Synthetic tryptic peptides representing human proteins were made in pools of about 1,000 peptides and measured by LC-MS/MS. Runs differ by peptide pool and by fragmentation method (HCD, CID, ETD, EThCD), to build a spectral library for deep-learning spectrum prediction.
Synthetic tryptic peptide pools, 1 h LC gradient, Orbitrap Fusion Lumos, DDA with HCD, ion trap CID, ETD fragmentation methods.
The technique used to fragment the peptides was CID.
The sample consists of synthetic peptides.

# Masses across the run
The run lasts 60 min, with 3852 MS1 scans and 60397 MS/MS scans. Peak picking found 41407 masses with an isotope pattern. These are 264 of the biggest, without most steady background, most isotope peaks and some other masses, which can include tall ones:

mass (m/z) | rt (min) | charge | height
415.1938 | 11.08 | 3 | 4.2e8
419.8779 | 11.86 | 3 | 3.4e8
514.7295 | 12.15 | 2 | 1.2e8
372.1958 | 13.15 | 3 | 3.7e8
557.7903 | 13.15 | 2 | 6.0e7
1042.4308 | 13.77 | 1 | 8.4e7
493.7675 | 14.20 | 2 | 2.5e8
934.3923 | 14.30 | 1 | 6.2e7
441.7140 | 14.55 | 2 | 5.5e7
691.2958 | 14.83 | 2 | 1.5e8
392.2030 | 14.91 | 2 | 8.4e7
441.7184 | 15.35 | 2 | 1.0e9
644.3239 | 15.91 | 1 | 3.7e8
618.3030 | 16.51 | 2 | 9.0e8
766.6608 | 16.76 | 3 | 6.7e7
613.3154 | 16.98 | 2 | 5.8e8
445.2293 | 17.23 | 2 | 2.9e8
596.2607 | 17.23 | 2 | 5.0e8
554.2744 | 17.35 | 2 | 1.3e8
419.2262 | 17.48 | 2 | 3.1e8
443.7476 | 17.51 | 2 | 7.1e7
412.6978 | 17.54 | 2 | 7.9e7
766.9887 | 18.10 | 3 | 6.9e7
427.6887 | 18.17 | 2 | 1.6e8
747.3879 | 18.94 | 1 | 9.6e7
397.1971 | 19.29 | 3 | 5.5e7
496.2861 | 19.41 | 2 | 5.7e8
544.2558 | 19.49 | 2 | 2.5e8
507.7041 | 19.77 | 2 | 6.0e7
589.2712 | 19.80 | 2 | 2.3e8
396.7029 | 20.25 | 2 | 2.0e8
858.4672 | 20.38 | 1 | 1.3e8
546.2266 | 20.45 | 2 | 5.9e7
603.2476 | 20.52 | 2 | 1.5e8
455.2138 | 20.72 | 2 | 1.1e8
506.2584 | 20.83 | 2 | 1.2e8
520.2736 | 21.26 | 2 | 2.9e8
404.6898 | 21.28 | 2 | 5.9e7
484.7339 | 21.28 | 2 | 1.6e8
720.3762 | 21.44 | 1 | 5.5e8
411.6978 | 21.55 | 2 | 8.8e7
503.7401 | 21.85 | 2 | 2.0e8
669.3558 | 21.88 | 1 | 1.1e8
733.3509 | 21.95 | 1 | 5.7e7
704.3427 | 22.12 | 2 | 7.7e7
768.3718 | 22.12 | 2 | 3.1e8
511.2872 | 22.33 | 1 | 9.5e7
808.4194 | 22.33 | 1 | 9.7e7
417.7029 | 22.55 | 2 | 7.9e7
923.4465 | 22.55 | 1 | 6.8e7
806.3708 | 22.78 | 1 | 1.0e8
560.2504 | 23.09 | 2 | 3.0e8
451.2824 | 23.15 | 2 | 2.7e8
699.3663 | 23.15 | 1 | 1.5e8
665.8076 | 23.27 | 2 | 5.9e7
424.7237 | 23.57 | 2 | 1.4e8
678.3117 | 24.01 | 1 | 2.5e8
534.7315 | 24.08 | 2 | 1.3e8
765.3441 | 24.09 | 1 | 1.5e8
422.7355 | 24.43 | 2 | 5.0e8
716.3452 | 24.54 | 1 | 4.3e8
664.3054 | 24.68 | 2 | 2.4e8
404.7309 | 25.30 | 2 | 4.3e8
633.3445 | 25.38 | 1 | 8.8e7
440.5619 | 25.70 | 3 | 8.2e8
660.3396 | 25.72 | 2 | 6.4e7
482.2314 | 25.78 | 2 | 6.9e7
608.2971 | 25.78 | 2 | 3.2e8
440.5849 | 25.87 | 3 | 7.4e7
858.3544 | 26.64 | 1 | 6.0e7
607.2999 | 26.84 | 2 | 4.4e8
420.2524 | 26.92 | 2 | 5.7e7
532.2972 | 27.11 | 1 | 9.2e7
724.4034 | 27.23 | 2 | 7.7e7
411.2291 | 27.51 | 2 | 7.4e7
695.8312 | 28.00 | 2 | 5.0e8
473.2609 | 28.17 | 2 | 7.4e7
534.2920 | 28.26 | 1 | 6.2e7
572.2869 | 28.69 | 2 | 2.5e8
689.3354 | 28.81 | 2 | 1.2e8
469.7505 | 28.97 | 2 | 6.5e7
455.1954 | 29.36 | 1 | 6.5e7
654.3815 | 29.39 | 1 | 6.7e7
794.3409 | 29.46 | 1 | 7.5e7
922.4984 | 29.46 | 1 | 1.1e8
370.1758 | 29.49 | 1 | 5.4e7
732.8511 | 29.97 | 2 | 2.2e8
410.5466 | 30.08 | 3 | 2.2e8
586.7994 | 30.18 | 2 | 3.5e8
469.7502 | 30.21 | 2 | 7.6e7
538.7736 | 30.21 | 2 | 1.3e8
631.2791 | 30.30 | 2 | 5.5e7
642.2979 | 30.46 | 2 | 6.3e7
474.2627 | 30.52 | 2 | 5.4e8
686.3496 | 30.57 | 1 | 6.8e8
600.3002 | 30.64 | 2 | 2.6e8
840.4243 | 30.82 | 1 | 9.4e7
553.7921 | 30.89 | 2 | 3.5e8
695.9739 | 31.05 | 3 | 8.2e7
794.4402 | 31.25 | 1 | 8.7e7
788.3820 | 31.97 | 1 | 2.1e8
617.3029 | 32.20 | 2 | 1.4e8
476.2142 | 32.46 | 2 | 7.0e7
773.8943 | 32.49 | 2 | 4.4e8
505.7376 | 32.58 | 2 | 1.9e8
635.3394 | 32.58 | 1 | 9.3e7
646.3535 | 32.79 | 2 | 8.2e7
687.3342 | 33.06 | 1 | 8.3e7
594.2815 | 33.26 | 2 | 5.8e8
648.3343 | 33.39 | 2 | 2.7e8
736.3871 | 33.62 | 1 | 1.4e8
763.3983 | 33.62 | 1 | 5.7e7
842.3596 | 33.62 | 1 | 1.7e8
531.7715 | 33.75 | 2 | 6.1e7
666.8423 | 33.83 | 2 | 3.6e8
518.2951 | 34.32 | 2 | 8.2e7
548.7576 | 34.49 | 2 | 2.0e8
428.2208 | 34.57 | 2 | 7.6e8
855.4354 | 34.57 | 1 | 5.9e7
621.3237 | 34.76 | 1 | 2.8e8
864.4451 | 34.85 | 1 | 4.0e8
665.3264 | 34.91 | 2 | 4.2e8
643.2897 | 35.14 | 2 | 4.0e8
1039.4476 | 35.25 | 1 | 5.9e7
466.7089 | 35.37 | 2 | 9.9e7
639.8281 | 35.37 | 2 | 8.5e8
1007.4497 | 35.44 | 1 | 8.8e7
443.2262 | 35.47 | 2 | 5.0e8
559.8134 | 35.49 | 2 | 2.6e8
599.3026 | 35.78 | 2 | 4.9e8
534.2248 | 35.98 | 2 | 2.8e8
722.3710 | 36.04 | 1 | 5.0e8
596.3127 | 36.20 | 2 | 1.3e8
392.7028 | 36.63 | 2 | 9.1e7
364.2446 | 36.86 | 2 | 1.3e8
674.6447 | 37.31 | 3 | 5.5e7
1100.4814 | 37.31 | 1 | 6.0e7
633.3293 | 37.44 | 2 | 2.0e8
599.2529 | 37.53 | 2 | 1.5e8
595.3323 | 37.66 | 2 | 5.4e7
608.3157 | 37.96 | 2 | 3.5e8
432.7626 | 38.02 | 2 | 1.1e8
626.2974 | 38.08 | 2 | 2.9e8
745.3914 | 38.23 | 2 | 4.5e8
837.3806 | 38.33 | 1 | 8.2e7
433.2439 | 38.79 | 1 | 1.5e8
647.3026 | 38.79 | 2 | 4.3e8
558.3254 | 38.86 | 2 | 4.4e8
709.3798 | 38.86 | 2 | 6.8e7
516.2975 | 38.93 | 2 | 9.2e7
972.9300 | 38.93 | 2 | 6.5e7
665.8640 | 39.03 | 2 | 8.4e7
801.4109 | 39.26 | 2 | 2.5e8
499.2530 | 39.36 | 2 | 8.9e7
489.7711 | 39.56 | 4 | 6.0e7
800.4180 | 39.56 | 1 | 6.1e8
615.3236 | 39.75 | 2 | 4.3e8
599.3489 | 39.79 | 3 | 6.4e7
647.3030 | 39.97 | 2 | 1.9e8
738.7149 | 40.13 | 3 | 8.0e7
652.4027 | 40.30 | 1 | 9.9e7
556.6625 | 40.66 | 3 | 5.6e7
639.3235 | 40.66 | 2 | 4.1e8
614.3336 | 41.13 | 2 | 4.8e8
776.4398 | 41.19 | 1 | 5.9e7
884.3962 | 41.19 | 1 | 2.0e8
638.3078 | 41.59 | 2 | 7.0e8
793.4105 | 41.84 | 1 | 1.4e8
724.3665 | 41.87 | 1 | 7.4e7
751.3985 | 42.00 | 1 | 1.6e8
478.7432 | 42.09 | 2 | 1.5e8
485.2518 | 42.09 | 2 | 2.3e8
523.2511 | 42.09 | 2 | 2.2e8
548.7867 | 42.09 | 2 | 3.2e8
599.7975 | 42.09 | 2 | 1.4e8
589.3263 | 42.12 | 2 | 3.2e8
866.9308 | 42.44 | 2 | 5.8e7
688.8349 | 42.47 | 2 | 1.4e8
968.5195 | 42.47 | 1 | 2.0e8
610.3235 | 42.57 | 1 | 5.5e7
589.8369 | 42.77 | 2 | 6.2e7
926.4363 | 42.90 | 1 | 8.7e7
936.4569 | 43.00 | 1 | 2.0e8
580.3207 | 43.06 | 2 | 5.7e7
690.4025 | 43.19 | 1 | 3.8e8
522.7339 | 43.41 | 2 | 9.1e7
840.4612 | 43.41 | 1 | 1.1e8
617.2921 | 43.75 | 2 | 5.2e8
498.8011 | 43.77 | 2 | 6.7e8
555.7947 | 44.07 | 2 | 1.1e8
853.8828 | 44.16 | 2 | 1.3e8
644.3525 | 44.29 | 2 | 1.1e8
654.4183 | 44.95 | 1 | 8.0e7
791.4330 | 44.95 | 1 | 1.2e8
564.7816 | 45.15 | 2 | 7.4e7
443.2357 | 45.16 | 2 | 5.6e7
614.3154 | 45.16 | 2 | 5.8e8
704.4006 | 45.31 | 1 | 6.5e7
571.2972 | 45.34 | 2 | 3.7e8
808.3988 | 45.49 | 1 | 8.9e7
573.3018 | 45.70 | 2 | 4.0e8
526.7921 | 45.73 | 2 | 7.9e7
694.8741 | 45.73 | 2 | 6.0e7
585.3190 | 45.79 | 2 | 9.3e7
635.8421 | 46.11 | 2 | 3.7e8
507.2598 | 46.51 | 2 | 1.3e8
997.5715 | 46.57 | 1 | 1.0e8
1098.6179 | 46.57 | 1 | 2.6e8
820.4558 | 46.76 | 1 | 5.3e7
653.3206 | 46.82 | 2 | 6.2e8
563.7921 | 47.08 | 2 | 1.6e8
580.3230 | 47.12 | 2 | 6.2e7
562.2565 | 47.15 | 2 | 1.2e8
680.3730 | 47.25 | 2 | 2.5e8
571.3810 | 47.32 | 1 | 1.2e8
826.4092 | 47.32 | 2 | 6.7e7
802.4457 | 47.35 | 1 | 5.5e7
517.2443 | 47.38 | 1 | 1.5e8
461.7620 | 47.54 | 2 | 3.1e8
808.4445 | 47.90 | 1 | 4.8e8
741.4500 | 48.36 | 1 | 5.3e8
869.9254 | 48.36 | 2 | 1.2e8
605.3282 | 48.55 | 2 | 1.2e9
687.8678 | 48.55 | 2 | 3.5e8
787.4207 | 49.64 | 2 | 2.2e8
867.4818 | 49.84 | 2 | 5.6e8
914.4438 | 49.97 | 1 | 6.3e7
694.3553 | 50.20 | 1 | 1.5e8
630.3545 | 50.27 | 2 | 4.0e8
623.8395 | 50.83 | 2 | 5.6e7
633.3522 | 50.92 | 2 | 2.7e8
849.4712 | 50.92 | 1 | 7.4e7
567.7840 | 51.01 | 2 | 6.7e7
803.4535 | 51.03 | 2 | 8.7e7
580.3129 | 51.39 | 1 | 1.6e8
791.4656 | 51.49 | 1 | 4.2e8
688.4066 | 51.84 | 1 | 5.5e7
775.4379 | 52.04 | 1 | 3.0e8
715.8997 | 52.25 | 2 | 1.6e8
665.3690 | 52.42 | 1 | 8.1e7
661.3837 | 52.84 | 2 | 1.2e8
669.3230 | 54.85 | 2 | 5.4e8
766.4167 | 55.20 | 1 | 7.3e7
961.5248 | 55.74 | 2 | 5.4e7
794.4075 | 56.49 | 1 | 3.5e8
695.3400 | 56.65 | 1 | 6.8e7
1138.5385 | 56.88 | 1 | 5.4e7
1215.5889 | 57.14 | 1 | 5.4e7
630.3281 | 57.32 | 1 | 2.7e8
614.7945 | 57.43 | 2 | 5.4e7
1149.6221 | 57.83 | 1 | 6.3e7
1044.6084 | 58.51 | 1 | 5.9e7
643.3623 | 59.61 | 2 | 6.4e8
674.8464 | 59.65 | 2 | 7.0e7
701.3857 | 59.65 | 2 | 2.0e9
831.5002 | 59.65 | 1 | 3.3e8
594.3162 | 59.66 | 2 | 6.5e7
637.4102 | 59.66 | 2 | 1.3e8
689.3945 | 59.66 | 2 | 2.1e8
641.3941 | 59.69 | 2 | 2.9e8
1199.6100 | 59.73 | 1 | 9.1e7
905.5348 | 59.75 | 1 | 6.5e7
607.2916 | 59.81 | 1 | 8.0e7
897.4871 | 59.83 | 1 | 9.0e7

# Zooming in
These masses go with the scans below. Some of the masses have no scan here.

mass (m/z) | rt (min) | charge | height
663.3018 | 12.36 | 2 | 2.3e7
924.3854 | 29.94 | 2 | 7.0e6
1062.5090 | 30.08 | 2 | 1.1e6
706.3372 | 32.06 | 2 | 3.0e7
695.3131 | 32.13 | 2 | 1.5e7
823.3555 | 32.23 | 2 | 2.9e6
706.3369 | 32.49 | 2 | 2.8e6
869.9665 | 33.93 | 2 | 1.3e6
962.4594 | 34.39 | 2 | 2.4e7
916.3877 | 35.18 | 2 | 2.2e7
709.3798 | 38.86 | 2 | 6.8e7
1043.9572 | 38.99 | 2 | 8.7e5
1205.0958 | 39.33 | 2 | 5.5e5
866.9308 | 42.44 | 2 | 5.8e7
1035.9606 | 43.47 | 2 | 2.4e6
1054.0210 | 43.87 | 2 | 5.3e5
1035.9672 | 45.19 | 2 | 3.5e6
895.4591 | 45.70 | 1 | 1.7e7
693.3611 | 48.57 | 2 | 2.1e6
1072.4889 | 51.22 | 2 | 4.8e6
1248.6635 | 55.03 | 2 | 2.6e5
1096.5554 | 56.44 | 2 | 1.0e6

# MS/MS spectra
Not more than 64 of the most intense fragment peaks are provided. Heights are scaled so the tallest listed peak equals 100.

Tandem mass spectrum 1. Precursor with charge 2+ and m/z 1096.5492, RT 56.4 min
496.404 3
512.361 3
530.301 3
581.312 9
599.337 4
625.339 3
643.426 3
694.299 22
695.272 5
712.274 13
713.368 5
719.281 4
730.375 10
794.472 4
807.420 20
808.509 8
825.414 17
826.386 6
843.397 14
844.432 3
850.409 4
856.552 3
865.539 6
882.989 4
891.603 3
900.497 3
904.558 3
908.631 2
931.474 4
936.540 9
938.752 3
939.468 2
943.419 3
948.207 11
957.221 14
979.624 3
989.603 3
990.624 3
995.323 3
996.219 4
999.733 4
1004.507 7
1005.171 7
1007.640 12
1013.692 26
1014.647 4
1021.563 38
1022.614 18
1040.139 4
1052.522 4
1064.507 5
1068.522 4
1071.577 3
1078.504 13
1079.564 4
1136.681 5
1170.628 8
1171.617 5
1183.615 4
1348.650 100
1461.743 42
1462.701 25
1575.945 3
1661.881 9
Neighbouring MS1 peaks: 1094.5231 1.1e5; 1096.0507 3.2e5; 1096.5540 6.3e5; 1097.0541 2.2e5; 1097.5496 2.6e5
Candidate: not identified

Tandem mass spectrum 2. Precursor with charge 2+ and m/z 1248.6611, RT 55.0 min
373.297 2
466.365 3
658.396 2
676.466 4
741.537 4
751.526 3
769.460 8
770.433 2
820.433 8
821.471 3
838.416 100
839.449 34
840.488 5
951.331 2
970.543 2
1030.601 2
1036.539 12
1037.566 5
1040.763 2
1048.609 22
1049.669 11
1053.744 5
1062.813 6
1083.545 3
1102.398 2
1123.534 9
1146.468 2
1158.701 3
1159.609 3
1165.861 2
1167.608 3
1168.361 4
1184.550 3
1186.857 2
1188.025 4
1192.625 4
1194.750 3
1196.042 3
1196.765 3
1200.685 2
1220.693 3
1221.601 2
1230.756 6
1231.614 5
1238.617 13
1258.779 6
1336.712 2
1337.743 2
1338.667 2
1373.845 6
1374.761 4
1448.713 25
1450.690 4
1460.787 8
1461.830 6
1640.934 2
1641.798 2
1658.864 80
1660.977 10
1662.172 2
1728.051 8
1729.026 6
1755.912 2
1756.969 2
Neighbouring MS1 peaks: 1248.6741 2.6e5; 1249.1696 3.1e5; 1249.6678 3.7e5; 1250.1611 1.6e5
Candidate: HLIASSC(+57.02)PGLSDPLPLPPGTLPLGS
Match confidence: about even, 60%
Other candidates: something else, about even, 40%
Annotated peaks:
- 1048.609: y11+
- 1460.787: y15+
- 1036.539: b10+
- 1448.713: b14+
- 1658.864: b16+ +PL
- 1755.912: b17+ +P
- 1167.608: b23++
- 1030.601: y11-H2O+

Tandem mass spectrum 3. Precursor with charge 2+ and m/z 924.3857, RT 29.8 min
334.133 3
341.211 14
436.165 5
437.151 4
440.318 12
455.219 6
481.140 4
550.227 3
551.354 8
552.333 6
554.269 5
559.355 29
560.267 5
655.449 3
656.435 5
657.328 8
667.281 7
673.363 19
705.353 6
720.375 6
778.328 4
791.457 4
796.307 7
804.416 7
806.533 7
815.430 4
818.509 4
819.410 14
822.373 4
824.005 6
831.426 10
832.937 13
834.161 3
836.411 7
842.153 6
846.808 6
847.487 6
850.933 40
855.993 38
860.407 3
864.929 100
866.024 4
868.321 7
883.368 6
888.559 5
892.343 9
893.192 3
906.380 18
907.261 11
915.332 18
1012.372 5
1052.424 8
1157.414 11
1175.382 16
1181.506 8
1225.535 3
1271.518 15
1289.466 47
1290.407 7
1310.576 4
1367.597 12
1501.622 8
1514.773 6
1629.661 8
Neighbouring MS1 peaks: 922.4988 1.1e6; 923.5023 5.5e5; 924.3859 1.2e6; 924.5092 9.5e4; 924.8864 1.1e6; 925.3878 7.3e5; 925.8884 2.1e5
Candidate: ADM(+15.99)FGEEESYNPDKVT
Match confidence: more likely than not, 65%
Other candidates: something else, less likely, 35%
Annotated peaks:
- 673.363: y6+
- 836.411: y7+ +Y
- 1310.576: y11+
- 1367.597: y12+ +G
- 1012.372: b9+
- 1289.466: b11+ +YN
- 1629.661: b14+ +PDK
- 1157.414: b10-H2O+

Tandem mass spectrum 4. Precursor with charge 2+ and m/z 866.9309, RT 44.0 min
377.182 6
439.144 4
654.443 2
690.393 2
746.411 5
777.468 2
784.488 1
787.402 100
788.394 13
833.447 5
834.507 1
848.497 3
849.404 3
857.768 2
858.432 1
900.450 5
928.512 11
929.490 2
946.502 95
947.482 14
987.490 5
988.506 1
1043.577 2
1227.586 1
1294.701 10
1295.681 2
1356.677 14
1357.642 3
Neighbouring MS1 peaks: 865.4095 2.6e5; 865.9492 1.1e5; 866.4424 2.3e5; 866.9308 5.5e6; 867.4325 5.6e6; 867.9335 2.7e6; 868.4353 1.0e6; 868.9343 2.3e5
Candidate: HTAEPPLSLPPSEPNF
Match confidence: highly likely, 90%
Annotated peaks:
- 377.182: y3+ +PNF
- 900.450: y8+
- 987.490: y9+ +S
- 946.502: b9+
- 1356.677: b13+

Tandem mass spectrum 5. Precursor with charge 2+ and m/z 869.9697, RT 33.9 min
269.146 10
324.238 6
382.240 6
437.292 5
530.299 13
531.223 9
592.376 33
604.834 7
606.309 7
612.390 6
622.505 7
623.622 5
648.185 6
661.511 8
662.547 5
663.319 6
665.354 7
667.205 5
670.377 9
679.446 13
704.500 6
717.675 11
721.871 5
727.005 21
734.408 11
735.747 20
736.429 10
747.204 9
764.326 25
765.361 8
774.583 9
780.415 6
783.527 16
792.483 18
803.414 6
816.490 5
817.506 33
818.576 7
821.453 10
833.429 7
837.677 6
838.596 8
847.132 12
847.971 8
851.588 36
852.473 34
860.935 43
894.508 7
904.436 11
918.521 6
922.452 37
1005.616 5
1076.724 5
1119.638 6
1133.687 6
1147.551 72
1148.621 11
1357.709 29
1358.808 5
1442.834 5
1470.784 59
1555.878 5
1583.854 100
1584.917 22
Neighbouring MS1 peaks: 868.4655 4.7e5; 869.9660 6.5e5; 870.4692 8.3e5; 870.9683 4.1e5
Candidate: SRFSGAGASTPQPLLLH
Match confidence: highly likely, 90%
Annotated peaks:
- 382.240: y3+ +LLH
- 592.376: y5+ +PL
- 817.506: y7+ +PQ
- 606.309: b6+
- 663.319: b7+ +G
- 922.452: b10+ +AST
- 1147.551: b12+ +PQ
- 1357.709: b14+ +PL
- 1470.784: b15+ +L
- 1583.854: b16+ +L
- 530.299: y10-NH3++
- 904.436: b10-H2O+
- 1555.878: a16+

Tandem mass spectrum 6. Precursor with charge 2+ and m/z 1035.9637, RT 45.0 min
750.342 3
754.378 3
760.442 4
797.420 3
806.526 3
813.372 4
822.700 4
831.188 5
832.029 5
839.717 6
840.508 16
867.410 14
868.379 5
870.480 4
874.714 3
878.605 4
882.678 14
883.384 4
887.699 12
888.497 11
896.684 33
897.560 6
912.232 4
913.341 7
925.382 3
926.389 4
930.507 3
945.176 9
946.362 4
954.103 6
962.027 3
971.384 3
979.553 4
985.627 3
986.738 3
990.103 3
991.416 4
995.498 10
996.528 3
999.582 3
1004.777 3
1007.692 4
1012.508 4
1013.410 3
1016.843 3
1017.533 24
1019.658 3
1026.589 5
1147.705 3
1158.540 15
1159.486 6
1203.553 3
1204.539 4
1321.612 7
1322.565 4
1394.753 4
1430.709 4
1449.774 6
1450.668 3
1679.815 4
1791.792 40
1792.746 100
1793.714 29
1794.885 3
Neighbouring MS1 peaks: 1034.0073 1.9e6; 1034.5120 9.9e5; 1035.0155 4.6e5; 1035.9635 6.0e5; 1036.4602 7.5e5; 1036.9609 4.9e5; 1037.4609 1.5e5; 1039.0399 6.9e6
Candidate: no confident match

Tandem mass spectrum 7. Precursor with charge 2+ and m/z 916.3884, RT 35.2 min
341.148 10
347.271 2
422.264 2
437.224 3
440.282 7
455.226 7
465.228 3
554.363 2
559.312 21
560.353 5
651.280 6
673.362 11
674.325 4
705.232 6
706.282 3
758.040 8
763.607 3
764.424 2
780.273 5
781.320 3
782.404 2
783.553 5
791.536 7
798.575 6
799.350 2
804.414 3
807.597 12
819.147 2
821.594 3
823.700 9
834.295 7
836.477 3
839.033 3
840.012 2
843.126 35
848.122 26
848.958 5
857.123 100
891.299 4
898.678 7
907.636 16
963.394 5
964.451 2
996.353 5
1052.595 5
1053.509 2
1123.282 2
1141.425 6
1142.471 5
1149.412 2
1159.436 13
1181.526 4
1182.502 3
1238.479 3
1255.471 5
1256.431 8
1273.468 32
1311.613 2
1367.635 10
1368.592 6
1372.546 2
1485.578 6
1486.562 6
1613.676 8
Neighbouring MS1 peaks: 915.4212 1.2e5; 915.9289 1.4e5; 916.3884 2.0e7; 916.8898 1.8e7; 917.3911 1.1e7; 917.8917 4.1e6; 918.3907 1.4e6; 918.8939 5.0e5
Candidate: ADMFGEEESYNPDKVT
Match confidence: more likely than not, 80%
Other candidates: something else, less likely, 20%
Annotated peaks:
- 559.312: y5+
- 673.362: y6+ +N
- 1181.526: y10+
- 780.273: b7+
- 996.353: b9+ +ES
- 1159.436: b10+ +Y
- 1273.468: b11+ +N
- 1141.425: b10-H2O+
- 1255.471: b11-H2O+
- 1256.431: b11-NH3+
- 455.226: int(NPDK)

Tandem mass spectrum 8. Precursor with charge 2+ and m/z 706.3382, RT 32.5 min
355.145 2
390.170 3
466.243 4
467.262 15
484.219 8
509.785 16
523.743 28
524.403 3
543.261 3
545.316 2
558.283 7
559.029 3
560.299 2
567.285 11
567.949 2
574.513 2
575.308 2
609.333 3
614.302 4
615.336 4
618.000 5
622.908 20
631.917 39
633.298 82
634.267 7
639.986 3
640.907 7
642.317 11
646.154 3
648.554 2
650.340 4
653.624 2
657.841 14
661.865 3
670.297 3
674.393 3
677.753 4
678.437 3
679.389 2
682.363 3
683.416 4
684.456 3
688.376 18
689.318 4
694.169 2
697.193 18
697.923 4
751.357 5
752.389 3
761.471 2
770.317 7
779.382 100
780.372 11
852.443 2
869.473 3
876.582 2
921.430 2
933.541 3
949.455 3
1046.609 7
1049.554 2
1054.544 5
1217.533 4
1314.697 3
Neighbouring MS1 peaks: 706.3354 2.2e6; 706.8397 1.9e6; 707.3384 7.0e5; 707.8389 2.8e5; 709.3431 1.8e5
Candidate: unknown

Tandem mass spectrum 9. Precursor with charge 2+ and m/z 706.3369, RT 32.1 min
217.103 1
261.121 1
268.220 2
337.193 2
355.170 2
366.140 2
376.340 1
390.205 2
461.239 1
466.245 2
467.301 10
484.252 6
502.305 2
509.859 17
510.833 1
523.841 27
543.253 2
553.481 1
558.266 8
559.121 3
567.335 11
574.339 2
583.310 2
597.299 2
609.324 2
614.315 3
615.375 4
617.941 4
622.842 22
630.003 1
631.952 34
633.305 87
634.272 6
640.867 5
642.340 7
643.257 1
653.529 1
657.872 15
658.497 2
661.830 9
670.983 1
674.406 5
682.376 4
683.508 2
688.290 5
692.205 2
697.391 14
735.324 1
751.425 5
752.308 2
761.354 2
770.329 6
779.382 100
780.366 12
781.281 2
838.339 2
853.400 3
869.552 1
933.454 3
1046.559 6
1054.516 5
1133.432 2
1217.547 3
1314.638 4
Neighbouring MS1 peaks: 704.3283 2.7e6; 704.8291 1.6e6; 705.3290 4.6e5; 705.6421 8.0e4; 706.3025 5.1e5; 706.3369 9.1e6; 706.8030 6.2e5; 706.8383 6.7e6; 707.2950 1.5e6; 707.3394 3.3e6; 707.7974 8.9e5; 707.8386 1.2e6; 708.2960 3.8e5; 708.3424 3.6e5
Candidate: PPYGQVHPGISEM
Match confidence: almost certain, 99%
Annotated peaks:
- 366.140: y3+ +SEM
- 633.305: y6+ +PGI
- 1054.516: y10+
- 1217.547: y11+ +Y
- 1314.638: y12+ +P
- 543.253: b5+
- 642.340: b6+ +V
- 779.382: b7+ +H
- 390.205: b7++
- 933.454: b9+ +PG
- 1046.559: b10+ +I

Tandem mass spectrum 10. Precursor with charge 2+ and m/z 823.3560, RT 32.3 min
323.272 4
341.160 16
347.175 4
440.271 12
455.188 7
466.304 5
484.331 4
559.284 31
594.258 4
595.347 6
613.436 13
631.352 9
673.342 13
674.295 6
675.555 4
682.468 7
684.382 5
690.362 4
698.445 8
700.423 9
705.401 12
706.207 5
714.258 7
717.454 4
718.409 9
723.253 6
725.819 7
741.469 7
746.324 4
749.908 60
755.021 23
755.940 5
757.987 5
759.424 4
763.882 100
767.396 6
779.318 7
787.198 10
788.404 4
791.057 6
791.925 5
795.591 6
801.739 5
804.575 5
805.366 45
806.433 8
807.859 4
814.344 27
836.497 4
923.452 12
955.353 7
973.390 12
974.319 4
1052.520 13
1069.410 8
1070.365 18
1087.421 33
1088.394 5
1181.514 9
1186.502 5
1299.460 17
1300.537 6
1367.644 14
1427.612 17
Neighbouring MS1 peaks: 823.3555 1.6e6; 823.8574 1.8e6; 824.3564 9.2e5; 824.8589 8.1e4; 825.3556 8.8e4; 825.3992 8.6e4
Candidate: MFGEEESYNPDKVT
Match confidence: more likely than not, 75%
Other candidates: something else, less likely, 25%
Annotated peaks:
- 673.342: y6+
- 1181.514: y10+
- 723.253: b6+
- 1299.460: b11+
- 1070.365: b9-NH3+
- 814.344: precursor-H2O++

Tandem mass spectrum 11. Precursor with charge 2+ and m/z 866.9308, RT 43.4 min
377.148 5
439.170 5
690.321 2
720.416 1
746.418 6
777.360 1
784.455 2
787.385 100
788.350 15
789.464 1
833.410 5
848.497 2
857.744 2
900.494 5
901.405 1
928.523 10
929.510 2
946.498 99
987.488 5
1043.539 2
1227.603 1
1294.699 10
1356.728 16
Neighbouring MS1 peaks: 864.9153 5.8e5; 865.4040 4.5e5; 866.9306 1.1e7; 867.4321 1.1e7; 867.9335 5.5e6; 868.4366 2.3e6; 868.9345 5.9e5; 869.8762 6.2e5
Candidate: HTAEPPLSLPPSEPNF
Match confidence: more likely than not, 80%
Other candidates: something else, less likely, 20%
Annotated peaks:
- 690.321: y6+
- 987.488: y9+ +SLP
- 833.410: b8+
- 946.498: b9+ +L
- 1043.539: b10+ +P

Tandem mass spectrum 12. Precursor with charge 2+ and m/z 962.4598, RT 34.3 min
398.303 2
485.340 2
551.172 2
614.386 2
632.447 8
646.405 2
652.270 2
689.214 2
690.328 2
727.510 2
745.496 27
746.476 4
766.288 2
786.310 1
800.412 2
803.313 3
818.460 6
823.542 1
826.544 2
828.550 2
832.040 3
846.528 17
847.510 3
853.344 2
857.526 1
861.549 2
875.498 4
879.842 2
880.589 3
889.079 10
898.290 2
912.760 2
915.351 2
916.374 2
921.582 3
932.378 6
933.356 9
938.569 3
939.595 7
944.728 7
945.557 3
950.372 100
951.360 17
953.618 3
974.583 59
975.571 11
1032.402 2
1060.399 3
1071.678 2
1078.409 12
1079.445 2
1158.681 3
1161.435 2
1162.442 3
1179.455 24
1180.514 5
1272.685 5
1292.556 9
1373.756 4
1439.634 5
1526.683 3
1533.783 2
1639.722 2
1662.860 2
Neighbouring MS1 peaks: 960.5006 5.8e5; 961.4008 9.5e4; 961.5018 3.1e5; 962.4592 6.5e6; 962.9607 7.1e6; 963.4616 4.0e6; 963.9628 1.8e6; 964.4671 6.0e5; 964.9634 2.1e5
Candidate: VGKLSFITQPSNTC(+57.02)ENE
Match confidence: almost certain, 99%
Annotated peaks:
- 551.172: y4+
- 1078.409: y9+
- 1179.455: y10+ +T
- 1292.556: y11+ +I
- 1439.634: y12+ +F
- 1639.722: y14+ +LS
- 974.583: b9+
- 1272.685: b12+ +PSN
- 1373.756: b13+ +T
- 1533.783: b14+ +C(+57.02)
- 1060.399: y9-H2O+
- 1161.435: y10-H2O+
- 1162.442: y10-NH3+

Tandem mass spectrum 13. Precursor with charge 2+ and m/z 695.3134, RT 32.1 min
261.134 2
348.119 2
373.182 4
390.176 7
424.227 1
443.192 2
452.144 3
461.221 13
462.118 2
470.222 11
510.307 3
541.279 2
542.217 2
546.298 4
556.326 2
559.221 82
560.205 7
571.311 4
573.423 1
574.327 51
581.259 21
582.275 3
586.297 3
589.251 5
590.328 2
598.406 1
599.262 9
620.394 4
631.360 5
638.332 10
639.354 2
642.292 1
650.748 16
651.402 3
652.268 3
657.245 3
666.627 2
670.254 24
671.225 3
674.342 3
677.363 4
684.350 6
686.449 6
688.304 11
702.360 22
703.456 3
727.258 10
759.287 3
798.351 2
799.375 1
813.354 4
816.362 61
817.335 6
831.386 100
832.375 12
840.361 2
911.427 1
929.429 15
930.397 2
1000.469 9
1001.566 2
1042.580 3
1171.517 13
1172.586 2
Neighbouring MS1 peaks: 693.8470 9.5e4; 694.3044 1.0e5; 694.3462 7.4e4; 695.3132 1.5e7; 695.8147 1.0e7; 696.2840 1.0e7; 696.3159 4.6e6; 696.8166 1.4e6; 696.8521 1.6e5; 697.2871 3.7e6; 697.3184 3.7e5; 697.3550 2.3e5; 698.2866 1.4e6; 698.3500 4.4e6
Candidate: M(+15.99)LEALGAEPNEEA
Match confidence: more likely than not, 75%
Other candidates: something else, less likely, 25%
Annotated peaks:
- 929.429: y9+
- 1000.469: y10+ +A
- 261.134: b2+ +M(+15.99)L
- 390.176: b3+ +E
- 702.360: b7+
- 831.386: b8+ +E
- 1171.517: b11+ +PNE
- 542.217: y5-NH3+
- 670.254: y6-H2O+
- 911.427: y9-H2O+
- 443.192: b4-H2O+
- 684.350: b7-H2O+

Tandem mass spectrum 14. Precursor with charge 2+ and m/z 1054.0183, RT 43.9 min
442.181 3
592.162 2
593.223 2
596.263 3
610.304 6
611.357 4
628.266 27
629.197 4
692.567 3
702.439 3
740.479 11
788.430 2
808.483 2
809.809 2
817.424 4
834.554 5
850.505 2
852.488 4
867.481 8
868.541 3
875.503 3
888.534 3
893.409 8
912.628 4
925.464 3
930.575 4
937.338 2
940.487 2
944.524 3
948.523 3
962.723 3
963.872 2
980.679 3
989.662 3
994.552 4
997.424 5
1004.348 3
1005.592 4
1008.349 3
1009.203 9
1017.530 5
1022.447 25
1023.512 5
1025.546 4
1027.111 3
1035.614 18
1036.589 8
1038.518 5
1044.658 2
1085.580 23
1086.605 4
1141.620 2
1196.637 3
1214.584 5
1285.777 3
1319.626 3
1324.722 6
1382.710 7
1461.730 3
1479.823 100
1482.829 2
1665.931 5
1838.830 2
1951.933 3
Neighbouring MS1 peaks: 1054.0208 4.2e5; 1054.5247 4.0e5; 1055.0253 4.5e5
Candidate: PSQEGEPPAEPSIYATLAIH
Match confidence: less likely, 35%
Other candidates: something else, more likely than not, 65%
Annotated peaks:
- 788.430: y7+
- 1085.580: y10+ +PSI
- 1382.710: y13+ +PAE
- 628.266: b6+
- 893.409: b9+ +PPA
- 1022.447: b10+ +E
- 1319.626: b13+ +PSI
- 1951.933: b19+
- 1196.637: y11-H2O+

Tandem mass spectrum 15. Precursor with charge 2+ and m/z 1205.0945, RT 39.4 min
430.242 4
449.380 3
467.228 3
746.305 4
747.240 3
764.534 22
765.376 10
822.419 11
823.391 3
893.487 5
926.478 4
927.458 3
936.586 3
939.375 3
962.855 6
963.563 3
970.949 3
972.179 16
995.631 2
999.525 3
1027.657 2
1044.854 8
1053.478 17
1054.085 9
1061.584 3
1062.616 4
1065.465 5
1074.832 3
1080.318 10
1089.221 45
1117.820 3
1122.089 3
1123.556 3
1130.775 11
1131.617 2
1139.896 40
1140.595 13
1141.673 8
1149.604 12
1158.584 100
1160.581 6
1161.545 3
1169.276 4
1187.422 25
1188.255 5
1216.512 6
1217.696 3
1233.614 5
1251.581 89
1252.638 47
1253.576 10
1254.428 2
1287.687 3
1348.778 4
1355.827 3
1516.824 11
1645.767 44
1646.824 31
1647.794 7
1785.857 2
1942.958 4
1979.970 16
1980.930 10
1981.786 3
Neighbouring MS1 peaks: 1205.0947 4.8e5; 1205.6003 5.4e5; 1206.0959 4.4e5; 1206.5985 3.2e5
Candidate: KATEPPPSQEGEPPAEPSIYATL
Match confidence: less likely, 30%
Other candidates: something else, more likely than not, 70%
Annotated peaks:
- 1158.584: y11+
- 1785.857: y17+
- 1979.970: y19+ +PP
- 1251.581: b12+
- 1645.767: b16+
- 823.391: b16++
- 1942.958: b19+ +PSI
- 1140.595: y11-H2O+

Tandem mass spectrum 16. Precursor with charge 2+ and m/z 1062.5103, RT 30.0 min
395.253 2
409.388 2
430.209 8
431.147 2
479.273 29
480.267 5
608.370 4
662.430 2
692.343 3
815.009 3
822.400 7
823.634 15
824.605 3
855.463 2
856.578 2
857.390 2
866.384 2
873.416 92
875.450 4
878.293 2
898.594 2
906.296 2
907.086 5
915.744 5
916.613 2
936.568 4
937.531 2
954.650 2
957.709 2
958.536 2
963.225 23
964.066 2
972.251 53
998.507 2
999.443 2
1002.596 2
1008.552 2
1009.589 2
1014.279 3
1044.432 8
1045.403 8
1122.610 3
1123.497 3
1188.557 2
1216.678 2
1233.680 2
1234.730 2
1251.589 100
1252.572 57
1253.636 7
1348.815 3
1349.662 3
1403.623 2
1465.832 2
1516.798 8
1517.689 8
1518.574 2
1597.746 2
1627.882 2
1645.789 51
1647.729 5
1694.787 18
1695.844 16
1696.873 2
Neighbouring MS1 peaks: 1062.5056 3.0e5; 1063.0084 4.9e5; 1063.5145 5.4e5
Candidate: KATEPPPSQEGEPPAEPSIY
Match confidence: about even, 45%
Other candidates: something else, about even, 55%
Annotated peaks:
- 1188.557: y11+
- 1403.623: y13+ +SQ
- 1597.746: y15+ +PP
- 1694.787: y16+ +P
- 1251.589: b12+
- 1645.789: b16+

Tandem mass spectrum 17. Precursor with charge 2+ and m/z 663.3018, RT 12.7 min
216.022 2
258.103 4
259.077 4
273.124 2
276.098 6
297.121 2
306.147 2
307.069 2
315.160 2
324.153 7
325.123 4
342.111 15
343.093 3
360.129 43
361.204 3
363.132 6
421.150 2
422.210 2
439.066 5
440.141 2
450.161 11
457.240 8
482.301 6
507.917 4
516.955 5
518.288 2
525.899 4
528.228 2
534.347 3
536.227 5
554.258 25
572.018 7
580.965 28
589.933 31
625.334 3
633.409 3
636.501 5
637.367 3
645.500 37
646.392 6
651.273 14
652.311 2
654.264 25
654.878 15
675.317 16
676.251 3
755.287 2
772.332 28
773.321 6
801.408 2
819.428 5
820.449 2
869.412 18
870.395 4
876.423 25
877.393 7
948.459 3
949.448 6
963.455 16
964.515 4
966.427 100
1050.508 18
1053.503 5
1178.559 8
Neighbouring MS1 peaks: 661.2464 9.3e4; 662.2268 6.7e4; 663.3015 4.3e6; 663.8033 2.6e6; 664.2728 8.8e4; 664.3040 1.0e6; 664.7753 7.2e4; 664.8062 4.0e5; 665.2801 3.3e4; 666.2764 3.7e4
Candidate: QGSSPPPPQSSQE
Match confidence: almost certain, 98%
Annotated peaks:
- 772.332: y7+
- 869.412: y8+ +P
- 1053.503: y10+ +SP
- 273.124: b3+ +QGS
- 554.258: b6+ +SPP
- 876.423: b9+ +PPQ
- 963.455: b10+ +S
- 1050.508: b11+ +S
- 1178.559: b12+ +Q
- 948.459: y9-H2O+
- 949.448: y9-NH3+

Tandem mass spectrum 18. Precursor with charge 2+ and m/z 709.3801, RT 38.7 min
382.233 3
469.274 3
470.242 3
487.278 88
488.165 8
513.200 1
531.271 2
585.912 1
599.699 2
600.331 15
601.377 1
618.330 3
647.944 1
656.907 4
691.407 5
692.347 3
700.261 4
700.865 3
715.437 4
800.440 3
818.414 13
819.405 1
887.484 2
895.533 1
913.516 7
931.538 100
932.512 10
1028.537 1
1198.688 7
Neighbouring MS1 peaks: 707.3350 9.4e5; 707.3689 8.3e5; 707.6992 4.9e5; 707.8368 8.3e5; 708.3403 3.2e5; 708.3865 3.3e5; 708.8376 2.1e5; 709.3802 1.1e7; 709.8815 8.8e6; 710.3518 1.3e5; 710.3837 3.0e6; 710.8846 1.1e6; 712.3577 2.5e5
Candidate: SEKSVSSIIPGINS
Match confidence: highly likely, 90%
Annotated peaks:
- 600.331: y6+
- 800.440: y8+ +SI
- 887.484: y9+ +S
- 531.271: b5+
- 818.414: b8+ +SSI
- 1028.537: b10+ +IP
- 700.865: precursor-NH3++

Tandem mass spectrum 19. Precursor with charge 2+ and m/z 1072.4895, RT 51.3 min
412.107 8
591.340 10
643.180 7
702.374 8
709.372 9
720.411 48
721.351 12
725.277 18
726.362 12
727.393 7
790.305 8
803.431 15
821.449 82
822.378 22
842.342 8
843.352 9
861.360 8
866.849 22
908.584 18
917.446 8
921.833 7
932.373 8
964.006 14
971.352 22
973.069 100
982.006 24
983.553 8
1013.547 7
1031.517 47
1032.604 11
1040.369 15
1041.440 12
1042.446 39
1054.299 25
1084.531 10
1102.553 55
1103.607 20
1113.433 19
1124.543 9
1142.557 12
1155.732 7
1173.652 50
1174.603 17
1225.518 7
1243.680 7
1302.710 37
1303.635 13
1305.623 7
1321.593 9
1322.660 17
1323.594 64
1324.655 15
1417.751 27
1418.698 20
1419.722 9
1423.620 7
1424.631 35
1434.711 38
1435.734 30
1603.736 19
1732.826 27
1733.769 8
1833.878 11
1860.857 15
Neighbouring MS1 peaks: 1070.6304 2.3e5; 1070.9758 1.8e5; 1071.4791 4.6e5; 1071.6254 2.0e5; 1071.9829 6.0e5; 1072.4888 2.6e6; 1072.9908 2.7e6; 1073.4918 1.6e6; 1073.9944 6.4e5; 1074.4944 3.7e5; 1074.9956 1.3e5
Candidate: GPEPPLETPLAAEDWETEY
Match confidence: more likely than not, 65%
Other candidates: something else, less likely, 35%
Annotated peaks:
- 971.352: y7+
- 1113.433: y9+ +AA
- 1323.594: y11+ +PL
- 1424.631: y12+ +T
- 1860.857: y16+
- 1603.736: b15+
- 1732.826: b16+ +E
- 1833.878: b17+ +T
- 1013.547: b10-H2O+

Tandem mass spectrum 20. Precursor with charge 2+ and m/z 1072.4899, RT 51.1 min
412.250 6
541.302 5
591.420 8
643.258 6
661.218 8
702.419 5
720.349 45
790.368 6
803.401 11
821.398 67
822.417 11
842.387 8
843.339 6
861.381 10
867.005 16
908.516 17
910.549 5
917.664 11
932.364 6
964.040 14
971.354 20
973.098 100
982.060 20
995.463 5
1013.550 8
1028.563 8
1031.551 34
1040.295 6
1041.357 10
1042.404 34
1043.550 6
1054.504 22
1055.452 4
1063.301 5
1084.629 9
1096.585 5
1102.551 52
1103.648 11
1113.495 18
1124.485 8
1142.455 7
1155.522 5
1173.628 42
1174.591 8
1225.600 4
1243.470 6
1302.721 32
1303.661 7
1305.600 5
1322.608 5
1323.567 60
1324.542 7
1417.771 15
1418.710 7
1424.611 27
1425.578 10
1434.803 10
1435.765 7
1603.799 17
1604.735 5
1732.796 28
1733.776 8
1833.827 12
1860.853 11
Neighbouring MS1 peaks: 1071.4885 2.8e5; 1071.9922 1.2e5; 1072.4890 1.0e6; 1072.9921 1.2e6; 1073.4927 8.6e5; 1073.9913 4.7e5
Candidate: GPEPPLETPLAAEDWETEY
Match confidence: highly likely, 90%
Annotated peaks:
- 971.354: y7+
- 1042.404: y8+ +A
- 1323.567: y11+ +PLA
- 1424.611: y12+ +T
- 1860.853: y16+
- 720.349: b7+
- 821.398: b8+ +T
- 1031.551: b10+ +PL
- 1102.551: b11+ +A
- 1173.628: b12+ +A
- 1732.796: b16+
- 1833.827: b17+ +T
- 803.401: b8-H2O+

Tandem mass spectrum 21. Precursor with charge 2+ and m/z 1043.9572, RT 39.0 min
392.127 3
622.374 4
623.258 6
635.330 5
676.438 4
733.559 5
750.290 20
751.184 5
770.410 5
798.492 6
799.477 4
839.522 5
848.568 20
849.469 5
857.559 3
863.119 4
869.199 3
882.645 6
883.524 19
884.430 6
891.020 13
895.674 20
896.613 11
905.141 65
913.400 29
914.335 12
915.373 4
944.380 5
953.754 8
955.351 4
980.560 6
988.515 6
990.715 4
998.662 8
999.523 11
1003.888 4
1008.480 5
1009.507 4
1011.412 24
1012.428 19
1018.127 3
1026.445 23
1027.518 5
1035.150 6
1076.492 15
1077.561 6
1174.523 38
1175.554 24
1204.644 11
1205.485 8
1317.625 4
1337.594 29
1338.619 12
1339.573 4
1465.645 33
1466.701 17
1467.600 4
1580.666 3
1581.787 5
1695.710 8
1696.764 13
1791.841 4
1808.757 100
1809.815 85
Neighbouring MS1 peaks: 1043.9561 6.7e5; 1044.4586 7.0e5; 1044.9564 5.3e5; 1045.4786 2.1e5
Candidate: SRTYDM(+15.99)IQYYQN(+0.98)DIPY
Match confidence: more likely than not, 70%
Other candidates: something else, less likely, 30%
Annotated peaks:
- 913.400: y7+
- 1317.625: y10+ +IQY
- 1174.523: b9+
- 1337.594: b10+ +Y
- 1465.645: b11+ +Q
- 1580.666: b12+ +N(+0.98)
- 1695.710: b13+ +D
- 1808.757: b14+ +I

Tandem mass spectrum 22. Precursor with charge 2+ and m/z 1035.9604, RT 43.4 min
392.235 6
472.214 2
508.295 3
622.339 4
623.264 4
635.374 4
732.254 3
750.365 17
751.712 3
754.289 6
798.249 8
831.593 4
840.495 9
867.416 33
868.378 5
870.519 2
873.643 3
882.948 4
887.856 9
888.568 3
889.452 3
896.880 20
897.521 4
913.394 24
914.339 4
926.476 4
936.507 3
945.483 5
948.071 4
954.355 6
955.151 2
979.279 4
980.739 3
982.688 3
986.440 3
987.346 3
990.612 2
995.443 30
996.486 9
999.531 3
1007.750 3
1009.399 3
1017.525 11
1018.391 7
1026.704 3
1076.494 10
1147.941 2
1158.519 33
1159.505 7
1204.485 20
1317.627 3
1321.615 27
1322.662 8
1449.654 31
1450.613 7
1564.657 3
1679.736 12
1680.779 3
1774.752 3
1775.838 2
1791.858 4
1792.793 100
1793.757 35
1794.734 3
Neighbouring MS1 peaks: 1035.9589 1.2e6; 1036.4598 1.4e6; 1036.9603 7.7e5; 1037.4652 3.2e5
Candidate: SRTYDMIQYYQN(+0.98)DIPY
Match confidence: more likely than not, 80%
Other candidates: something else, less likely, 20%
Annotated peaks:
- 913.394: y7+
- 867.416: b7+
- 995.443: b8+ +Q
- 1158.519: b9+ +Y
- 1321.615: b10+ +Y
- 1449.654: b11+ +Q
- 1564.657: b12+ +N(+0.98)
- 1792.793: b14+ +DI
- 896.880: b14++
- 1774.752: b14-H2O+

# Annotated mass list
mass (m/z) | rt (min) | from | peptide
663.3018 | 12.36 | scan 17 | QGSSPPPPQSSQE
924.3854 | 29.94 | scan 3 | ADM(+15.99)FGEEESYNPDKVT (uncertain)
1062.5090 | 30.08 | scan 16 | KATEPPPSQEGEPPAEPSIY (only a guess)
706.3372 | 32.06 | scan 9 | PPYGQVHPGISEM
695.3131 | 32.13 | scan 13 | M(+15.99)LEALGAEPNEEA (uncertain)
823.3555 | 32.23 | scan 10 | MFGEEESYNPDKVT (uncertain)
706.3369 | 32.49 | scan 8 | not assigned
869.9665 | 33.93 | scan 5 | SRFSGAGASTPQPLLLH
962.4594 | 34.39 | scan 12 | VGKLSFITQPSNTC(+57.02)ENE
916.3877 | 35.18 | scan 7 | ADMFGEEESYNPDKVT (uncertain)
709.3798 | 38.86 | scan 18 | SEKSVSSIIPGINS
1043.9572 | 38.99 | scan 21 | SRTYDM(+15.99)IQYYQN(+0.98)DIPY (uncertain)
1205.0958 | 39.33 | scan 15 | KATEPPPSQEGEPPAEPSIYATL (only a guess)
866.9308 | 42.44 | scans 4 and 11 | HTAEPPLSLPPSEPNF
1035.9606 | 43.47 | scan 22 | SRTYDMIQYYQN(+0.98)DIPY (uncertain)
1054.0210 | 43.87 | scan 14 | PSQEGEPPAEPSIYATLAIH (only a guess)
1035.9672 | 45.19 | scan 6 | not assigned
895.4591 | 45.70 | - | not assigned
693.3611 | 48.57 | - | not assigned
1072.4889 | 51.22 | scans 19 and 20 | GPEPPLETPLAAEDWETEY
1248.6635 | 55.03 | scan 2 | HLIASSC(+57.02)PGLSDPLPLPPGTLPLGS (uncertain)
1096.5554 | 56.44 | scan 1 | not assigned